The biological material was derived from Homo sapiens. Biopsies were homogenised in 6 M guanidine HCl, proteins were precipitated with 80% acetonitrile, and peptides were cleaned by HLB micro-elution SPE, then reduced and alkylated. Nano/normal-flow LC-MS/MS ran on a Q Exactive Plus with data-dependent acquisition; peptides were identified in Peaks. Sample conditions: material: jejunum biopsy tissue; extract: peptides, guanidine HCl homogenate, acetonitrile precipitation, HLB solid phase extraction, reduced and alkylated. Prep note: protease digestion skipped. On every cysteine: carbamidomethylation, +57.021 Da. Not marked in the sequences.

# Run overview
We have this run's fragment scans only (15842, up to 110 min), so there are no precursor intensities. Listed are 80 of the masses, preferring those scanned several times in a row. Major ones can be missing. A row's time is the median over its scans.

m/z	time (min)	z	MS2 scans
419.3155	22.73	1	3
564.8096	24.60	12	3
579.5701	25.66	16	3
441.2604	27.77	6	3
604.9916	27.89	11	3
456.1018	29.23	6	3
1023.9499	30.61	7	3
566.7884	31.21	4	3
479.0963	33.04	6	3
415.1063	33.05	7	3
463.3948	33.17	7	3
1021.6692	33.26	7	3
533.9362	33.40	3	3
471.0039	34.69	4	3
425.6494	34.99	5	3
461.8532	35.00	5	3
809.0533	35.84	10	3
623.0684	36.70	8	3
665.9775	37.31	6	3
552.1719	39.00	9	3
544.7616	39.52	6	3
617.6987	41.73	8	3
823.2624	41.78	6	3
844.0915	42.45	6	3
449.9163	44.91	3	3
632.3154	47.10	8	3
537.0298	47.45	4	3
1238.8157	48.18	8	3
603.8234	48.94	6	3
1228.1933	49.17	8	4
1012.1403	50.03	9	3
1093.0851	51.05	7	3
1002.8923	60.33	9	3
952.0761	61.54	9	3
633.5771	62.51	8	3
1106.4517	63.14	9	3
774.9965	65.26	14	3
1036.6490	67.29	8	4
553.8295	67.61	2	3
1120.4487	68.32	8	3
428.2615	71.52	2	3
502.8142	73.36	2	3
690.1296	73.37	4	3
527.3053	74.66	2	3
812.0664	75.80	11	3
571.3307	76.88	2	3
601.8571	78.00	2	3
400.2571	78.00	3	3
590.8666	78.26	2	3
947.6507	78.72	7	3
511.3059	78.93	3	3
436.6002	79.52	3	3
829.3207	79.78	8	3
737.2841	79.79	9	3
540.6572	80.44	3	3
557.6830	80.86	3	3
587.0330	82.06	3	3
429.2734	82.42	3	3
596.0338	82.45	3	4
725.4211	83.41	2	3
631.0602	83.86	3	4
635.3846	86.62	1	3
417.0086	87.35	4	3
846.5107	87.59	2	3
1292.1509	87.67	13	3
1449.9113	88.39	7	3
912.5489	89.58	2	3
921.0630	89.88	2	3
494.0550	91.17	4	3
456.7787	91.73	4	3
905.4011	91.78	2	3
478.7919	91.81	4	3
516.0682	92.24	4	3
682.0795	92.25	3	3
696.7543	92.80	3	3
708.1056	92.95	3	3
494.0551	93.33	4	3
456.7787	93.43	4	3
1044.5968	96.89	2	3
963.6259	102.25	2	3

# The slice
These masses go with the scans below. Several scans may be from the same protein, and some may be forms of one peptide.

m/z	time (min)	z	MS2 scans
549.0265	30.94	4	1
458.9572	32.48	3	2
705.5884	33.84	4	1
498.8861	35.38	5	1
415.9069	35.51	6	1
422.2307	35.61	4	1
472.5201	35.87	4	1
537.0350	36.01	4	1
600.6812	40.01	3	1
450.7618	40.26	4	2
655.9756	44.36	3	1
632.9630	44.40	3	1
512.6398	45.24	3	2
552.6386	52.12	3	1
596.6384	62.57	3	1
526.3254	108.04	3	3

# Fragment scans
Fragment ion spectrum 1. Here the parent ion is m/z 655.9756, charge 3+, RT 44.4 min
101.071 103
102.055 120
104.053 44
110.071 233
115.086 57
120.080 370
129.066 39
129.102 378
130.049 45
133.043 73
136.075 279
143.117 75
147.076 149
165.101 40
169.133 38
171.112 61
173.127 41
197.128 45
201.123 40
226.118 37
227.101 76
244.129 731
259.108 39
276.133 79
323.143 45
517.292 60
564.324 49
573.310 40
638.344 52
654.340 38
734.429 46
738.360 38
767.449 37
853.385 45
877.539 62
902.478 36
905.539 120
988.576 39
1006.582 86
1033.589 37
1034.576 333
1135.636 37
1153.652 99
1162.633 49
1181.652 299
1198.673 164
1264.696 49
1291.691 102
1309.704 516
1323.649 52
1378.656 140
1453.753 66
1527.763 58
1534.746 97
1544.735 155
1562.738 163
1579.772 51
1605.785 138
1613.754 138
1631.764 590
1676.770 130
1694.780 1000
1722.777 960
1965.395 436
Candidate sequences:
#1 QRDCIPFFRSAPSCPQ [fairly high]
Protein: Eosinophil peroxidase (EPX, P11678)
Peaks accounted for: a1 at 101.07; F immonium at 120.08; y1-H2O at 129.07; y1-NH3 at 130.05; C(cam) immonium at 133.04; y1 at 147.08; y2-H2O at 226.12; y2-NH3 at 227.10; y2 at 244.13; b12(2+) at 738.36; b14-NH3(2+) at 853.39; b11 at 1378.66; a13 at 1534.75; b13-H2O at 1544.74; b13 at 1562.74; a14 at 1694.78; b14 at 1722.78

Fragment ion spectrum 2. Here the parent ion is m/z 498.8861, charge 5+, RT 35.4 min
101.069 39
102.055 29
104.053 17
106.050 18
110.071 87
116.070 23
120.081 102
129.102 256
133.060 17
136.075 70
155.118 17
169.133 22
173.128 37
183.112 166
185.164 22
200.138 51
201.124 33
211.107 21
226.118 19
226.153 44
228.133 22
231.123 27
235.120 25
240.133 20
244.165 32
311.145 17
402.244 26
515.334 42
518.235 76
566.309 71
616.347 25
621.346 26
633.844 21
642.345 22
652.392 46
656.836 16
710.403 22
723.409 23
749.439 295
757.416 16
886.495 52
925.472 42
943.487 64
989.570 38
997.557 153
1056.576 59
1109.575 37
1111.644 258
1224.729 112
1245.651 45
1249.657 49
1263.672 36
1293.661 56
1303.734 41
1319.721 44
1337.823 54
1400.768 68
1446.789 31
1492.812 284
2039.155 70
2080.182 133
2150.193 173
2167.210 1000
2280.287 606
Candidate sequences:
#1 [Gln->pyro-Glu]-QVLSTRNENKLLPKHPHLVRQ [high]
Protein: Desmoglein-2 (DSG2, Q14126)
Peaks accounted for: Q immonium at 101.07; E immonium at 102.06; H immonium at 110.07; internal LS-CO at 173.13; a2 at 183.11; internal LS at 201.12; b2 at 211.11; internal PK at 226.15; internal HP at 235.12; y3 at 402.24; b11(2+) at 633.84; y5 at 652.39; internal PKHPHL at 710.40; y6 at 749.44; y7 at 886.50; y8-NH3 at 997.56; y9 at 1111.64; y10 at 1224.73; b11-NH3 at 1249.66; y11 at 1337.82; y17 at 2080.18; y18-NH3 at 2150.19; y18 at 2167.21; y19 at 2280.29

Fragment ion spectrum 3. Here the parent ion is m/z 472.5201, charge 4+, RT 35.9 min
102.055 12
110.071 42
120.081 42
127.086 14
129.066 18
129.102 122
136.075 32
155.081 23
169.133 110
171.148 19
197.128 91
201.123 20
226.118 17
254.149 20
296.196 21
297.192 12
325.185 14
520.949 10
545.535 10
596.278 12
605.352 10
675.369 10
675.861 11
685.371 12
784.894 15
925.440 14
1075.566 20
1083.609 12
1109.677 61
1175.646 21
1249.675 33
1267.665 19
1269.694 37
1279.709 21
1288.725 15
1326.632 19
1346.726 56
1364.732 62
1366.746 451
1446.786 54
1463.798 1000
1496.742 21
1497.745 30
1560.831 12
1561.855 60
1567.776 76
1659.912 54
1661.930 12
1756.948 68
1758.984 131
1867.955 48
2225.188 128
Candidate sequences:
#1 AGPVVPPCPGRIRHFKV [high]
Protein: Alpha-2-HS-glycoprotein (AHSG, P02765)
Peaks accounted for: H immonium at 110.07; F immonium at 120.08; internal GP-CO at 127.09; b2 at 129.07; internal GP at 155.08; y3(2+) at 197.13; b3 at 226.12; internal GPV at 254.15; internal PVV at 296.20; a4 at 297.19; b4 at 325.19; y11-NH3(2+) at 675.37; y10 at 1269.69; y11 at 1366.75; y12 at 1463.80; y14 at 1661.93; y15 at 1758.98

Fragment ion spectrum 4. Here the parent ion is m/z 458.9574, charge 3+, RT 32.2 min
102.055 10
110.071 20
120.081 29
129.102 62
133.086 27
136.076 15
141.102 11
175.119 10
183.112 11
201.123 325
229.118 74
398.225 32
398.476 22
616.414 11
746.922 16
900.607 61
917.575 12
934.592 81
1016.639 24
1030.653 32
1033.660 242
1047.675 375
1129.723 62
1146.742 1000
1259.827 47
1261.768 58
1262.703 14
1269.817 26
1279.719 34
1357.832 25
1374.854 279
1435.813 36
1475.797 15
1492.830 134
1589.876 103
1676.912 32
Candidate sequences:
#1 DIVFKRISKRI [fairly high]
Peaks accounted for: F immonium at 120.08; a2 at 201.12; b2 at 229.12; y5 at 616.41; y7 at 900.61; y8-NH3 at 1030.65; y8 at 1047.68; y9-NH3 at 1129.72; y9 at 1146.74; y10 at 1259.83; parent at 1374.85

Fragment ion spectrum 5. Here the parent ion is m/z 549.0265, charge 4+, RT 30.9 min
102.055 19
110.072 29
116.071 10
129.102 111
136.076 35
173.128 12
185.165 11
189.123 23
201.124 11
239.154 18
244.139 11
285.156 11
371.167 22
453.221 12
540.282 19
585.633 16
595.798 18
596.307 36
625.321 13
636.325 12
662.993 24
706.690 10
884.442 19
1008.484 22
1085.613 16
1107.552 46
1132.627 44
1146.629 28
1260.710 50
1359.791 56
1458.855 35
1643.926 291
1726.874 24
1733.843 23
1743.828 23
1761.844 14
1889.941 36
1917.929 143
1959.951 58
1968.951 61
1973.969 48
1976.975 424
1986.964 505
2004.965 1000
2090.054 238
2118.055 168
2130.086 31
Candidate sequences:
#1 SRPSSSRSYVTTSTRTYSLG [fairly high]
Protein: Vimentin (VIM, P08670)
Peaks accounted for: Y immonium at 136.08; internal VT-CO at 173.13; y2 at 189.12; internal VT at 201.12; b2 at 244.14; b16(3+) at 585.63; b11-H2O(2+) at 595.80; b19(3+) at 706.69; y8 at 884.44; b9 at 1008.48; b10 at 1107.55; a17 at 1889.94; b17 at 1917.93; a18 at 1976.98; b18-H2O at 1986.96; b18 at 2004.97; a19 at 2090.05; b19 at 2118.06

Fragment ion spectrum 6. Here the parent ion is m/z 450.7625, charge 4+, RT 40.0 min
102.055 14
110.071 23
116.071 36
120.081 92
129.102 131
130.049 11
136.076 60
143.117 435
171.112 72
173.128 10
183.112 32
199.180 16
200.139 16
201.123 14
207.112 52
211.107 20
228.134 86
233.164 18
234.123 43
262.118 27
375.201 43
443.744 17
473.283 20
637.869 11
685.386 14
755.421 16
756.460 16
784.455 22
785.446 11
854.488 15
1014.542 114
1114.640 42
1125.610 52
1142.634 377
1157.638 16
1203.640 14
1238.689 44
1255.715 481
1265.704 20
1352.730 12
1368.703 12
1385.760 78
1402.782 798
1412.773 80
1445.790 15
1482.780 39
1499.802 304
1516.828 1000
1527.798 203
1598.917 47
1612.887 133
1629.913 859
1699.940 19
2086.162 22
Candidate sequences:
#1 GLINFIKQQREARVQ [high]
Protein: Glucose-6-phosphate isomerase (GPI, P06744)
Peaks accounted for: E immonium at 102.06; F immonium at 120.08; y1-NH3 at 130.05; a2 at 143.12; b2 at 171.11; y2-H2O at 228.13; internal NF-CO at 234.12; internal NF at 262.12; internal INF at 375.20; y7(2+) at 443.74; y4 at 473.28; y8 at 1014.54; y9-NH3 at 1125.61; y9 at 1142.63; y10-NH3 at 1238.69; y10 at 1255.72; y11-NH3 at 1385.76; y11 at 1402.78; y12-NH3 at 1499.80; y12 at 1516.83; y13-NH3 at 1612.89; y13 at 1629.91

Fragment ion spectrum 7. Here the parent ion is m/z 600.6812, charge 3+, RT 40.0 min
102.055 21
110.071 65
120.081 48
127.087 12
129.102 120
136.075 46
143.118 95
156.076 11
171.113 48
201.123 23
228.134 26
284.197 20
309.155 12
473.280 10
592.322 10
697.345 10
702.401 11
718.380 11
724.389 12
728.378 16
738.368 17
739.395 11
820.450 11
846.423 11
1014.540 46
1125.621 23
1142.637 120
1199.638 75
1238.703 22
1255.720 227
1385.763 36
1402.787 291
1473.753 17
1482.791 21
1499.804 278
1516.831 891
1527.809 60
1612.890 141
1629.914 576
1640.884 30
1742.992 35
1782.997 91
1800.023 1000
The same neutral mass as scan 6, at another charge and at about the same time. Recurring here: that scan's b2, y4, y8, y9, y10, y11, y12 and y13.
Candidate sequences:
#1 GLINFIKQQREARVQ [high]
Protein: Glucose-6-phosphate isomerase (GPI, P06744)
Peaks accounted for: E immonium at 102.06; F immonium at 120.08; a2 at 143.12; b2 at 171.11; y2-H2O at 228.13; b3 at 284.20; y4 at 473.28; y8 at 1014.54; y9 at 1142.64; y10-NH3 at 1238.70; y10 at 1255.72; y11-NH3 at 1385.76; y11 at 1402.79; y12-NH3 at 1499.80; y12 at 1516.83; y13-NH3 at 1612.89; y13 at 1629.91; y14 at 1742.99; parent at 1800.02

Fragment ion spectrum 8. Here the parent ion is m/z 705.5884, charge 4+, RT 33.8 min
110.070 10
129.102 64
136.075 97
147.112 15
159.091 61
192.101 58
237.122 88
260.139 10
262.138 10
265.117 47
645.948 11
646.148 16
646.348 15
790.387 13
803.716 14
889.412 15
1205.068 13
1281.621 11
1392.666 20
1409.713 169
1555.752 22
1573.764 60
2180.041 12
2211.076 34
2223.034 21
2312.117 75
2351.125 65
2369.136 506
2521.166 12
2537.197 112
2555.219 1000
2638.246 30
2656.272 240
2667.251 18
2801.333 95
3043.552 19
Candidate sequences:
#1 YTWGTEEFERSKRKNPAAYENDK [fairly high]
Protein: Cytochrome b-c1 complex subunit 8 (UQCRQ, O14949)
Peaks accounted for: y1-H2O at 129.10; Y immonium at 136.08; y1 at 147.11; W immonium at 159.09; a2 at 237.12; y2 at 262.14; b2 at 265.12; y20(3+) at 790.39; y8-H2O at 889.41; y18 at 2211.08; y19 at 2312.12; y20-H2O at 2351.13; y20 at 2369.14; y21-H2O at 2537.20; y21 at 2555.22; y22-H2O at 2638.25; y22 at 2656.27

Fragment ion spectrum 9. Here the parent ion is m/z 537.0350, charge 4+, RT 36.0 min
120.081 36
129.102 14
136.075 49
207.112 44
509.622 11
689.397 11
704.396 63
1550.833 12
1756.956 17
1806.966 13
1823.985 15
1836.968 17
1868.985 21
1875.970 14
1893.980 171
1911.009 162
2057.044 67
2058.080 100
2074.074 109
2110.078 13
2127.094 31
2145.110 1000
Candidate sequences: no confident match

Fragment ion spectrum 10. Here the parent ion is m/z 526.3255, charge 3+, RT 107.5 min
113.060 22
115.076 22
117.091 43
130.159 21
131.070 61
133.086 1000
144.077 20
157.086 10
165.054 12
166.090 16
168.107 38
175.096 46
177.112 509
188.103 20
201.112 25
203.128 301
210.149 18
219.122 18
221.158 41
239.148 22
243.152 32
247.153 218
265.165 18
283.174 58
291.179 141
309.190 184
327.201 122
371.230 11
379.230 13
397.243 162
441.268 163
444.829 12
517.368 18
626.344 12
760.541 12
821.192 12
Candidate sequences: no confident match

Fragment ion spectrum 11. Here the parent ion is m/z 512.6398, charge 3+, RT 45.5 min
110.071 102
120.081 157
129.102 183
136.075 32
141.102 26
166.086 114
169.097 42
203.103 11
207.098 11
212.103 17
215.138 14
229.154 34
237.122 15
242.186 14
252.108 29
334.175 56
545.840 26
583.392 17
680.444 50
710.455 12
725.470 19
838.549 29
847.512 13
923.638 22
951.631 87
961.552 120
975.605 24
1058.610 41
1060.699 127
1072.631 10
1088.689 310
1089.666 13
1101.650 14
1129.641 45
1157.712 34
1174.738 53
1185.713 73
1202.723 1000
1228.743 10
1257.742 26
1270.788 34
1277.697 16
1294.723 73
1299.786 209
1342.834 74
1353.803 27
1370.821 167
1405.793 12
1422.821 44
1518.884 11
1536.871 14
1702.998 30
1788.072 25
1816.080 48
Candidate sequences:
#1 LKVRVELLHNPAF [high]
Protein: Complement C3 (C3, P01024)
Peaks accounted for: H immonium at 110.07; F immonium at 120.08; internal PA-CO at 141.10; y1 at 166.09; internal PA at 169.10; internal NP at 212.10; y2 at 237.12; b2 at 242.19; internal HN at 252.11; y3 at 334.18; b6 at 725.47; b7 at 838.55; a8 at 923.64; b8 at 951.63; a9 at 1060.70; b9 at 1088.69; a10 at 1174.74; b10-NH3 at 1185.71; b10 at 1202.72; y11-NH3 at 1277.70; y11 at 1294.72; b11 at 1299.79; a12 at 1342.83; b12-NH3 at 1353.80; b12 at 1370.82; y12-NH3 at 1405.79; y12 at 1422.82

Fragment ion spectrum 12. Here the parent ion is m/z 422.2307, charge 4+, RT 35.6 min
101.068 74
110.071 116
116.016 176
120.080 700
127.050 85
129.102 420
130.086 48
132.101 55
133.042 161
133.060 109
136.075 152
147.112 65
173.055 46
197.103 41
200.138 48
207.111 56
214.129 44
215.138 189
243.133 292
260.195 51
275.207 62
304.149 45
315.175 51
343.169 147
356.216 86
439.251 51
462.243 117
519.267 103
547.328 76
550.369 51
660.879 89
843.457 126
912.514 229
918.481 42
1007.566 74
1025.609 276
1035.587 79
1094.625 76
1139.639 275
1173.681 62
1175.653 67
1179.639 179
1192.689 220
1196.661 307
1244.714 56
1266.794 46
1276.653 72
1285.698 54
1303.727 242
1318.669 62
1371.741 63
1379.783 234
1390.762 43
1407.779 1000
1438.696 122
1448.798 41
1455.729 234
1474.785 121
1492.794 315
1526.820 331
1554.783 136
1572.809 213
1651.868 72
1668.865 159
Candidate sequences:
#1 GREFGNLTRMRHVI [high]
Protein: Cytochrome b-c1 complex subunit 8 (UQCRQ, O14949)
Peaks accounted for: H immonium at 110.07; F immonium at 120.08; y1 at 132.10; b2-NH3 at 197.10; b2 at 214.13; a3 at 315.18; b3 at 343.17; y7 at 912.51; y9 at 1139.64; y10-NH3 at 1179.64; y10 at 1196.66; b11 at 1318.67; b12-NH3 at 1438.70; b12 at 1455.73; b13 at 1554.78

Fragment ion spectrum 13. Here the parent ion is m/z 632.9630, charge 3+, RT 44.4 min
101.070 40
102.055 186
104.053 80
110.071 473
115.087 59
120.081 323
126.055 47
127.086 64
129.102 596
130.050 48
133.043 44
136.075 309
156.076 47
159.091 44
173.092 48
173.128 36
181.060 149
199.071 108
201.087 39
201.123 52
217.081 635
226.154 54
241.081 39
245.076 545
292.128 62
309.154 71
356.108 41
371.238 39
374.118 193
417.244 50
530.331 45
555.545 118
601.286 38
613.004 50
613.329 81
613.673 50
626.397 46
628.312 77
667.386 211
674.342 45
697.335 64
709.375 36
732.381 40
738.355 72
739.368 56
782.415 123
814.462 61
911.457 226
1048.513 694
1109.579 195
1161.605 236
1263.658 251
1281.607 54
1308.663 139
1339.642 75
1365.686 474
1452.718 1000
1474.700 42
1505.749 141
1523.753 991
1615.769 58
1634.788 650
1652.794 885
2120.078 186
Candidate sequences:
#1 DEEASGFIHEDHLREL [high]
Protein: Myosin regulatory light polypeptide 9 (MYL9, P24844)
Peaks accounted for: E immonium at 102.06; H immonium at 110.07; F immonium at 120.08; internal EA-CO at 173.09; internal EA at 201.09; a2 at 217.08; b2 at 245.08; internal SGF at 292.13; b3-H2O at 356.11; b3 at 374.12; y3 at 417.24; y4 at 530.33; y5 at 667.39; y11-H2O(2+) at 674.34; y6 at 782.42; y7 at 911.46; y8 at 1048.51; y9 at 1161.61; y10 at 1308.66; y11 at 1365.69; y12 at 1452.72; y13-H2O at 1505.75; y13 at 1523.75; y14-H2O at 1634.79; y14 at 1652.79

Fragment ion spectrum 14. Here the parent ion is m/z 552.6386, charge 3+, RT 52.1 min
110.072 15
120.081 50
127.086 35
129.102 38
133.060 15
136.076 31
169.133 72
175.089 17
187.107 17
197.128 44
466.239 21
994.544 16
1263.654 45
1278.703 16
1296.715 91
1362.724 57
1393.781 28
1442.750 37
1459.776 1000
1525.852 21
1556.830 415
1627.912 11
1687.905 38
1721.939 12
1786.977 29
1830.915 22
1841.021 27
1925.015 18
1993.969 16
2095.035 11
Candidate sequences:
#1 VPPVVRWLNEQRY [fairly high]
Protein: Complement C3 (C3, P01024)
Peaks accounted for: Y immonium at 136.08; a2 at 169.13; b2 at 197.13; y3 at 466.24; y9 at 1263.65; y10 at 1362.72; y11-NH3 at 1442.75; y11 at 1459.78; y12 at 1556.83

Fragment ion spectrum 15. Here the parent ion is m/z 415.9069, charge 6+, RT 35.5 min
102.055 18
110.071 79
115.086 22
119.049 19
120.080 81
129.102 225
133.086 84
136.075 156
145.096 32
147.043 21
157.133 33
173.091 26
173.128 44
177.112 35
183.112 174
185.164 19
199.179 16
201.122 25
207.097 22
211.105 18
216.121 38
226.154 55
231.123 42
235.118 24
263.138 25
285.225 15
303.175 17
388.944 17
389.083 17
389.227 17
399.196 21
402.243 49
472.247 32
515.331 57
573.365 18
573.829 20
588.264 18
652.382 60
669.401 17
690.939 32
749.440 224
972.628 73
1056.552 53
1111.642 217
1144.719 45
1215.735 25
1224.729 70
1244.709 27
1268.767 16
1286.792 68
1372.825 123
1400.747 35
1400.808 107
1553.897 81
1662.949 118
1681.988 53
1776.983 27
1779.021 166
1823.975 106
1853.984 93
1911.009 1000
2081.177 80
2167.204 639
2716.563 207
Same neutral mass as scan 2, in a different charge state and at about the same time. The peaks in common include scan 2's b2, y3, y5, y6, y9, y10 and y18.
Candidate sequences:
#1 [Gln->pyro-Glu]-QVLSTRNENKLLPKHPHLVRQ [high]
Protein: Desmoglein-2 (DSG2, Q14126)
Peaks accounted for: E immonium at 102.06; H immonium at 110.07; a2 at 183.11; b2 at 211.11; y2 at 303.18; y3 at 402.24; y4 at 515.33; y5 at 652.38; y11(2+) at 669.40; y6 at 749.44; y9 at 1111.64; y10 at 1224.73; y18 at 2167.20

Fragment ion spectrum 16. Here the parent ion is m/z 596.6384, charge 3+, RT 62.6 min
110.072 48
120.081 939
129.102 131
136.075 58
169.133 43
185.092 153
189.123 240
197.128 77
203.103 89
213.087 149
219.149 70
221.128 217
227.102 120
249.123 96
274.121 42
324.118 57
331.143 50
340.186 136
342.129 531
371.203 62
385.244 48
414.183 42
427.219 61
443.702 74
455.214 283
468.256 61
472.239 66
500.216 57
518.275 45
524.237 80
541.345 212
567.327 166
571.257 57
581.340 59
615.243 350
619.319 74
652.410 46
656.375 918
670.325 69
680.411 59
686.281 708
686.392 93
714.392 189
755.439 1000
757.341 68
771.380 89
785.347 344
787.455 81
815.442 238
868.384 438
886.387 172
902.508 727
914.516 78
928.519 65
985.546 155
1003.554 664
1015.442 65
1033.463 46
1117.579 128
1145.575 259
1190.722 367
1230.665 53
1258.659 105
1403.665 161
Candidate sequences:
#1 DPELCAVTFVDRPVIG [high]
Protein: Beta-galactosidase (GLB1, P16278)
Peaks accounted for: F immonium at 120.08; internal PV-CO at 169.13; a2 at 185.09; y2 at 189.12; internal PV at 197.13; b2 at 213.09; internal TF-CO at 221.13; internal PE at 227.10; internal TF at 249.12; internal LC at 274.12; b3-H2O at 324.12; internal CAV at 331.14; internal PEL at 340.19; b3 at 342.13; internal VDR at 371.20; y4 at 385.24; a4 at 427.22; b4 at 455.21; internal VDRP at 468.26; internal PELC at 500.22; internal FVDR at 518.28; y5 at 541.35; internal PELCA at 571.26; b5 at 615.24; y6 at 656.38; internal PELCAV at 670.33; b6 at 686.28; y7 at 755.44; b7 at 785.35; b8-H2O at 868.38; y8 at 902.51; y9-H2O at 985.55; y9 at 1003.55; b9 at 1033.46; b12 at 1403.67

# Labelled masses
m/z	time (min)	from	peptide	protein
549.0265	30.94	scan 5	SRPSSSRSYVTTSTRTYSLG	VIM
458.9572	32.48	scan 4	DIVFKRISKRI	-
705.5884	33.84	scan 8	YTWGTEEFERSKRKNPAAYENDK	UQCRQ
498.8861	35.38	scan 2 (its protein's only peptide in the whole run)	[Gln->pyro-Glu]-QVLSTRNENKLLPKHPHLVRQ	DSG2 (rests on one peptide)
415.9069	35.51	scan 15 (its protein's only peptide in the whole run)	[Gln->pyro-Glu]-QVLSTRNENKLLPKHPHLVRQ	DSG2 (rests on one peptide)
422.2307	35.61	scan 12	GREFGNLTRMRHVI	UQCRQ
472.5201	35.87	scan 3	AGPVVPPCPGRIRHFKV	AHSG
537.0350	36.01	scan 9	unknown	-
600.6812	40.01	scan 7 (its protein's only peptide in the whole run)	GLINFIKQQREARVQ	GPI (rests on one peptide)
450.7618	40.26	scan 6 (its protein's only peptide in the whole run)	GLINFIKQQREARVQ	GPI (rests on one peptide)
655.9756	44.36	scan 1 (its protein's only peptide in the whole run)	QRDCIPFFRSAPSCPQ	EPX (rests on one peptide)
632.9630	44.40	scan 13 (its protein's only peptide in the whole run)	DEEASGFIHEDHLREL	MYL9 (rests on one peptide)
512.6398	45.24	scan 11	LKVRVELLHNPAF	C3
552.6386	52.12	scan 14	VPPVVRWLNEQRY	C3
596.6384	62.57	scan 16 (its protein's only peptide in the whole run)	DPELCAVTFVDRPVIG	GLB1 (rests on one peptide)
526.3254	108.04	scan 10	unknown	-

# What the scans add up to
- Scans 8 and 12: 2 peptides of Cytochrome b-c1 complex subunit 8 (UQCRQ, O14949). These scans cover residues 2-15 and 60-82 of its 82 residues.
- Scans 11 and 14: 2 peptides of Complement C3 (C3, P01024). These scans cover residues 860-872 and 1249-1261 of its 1663 residues.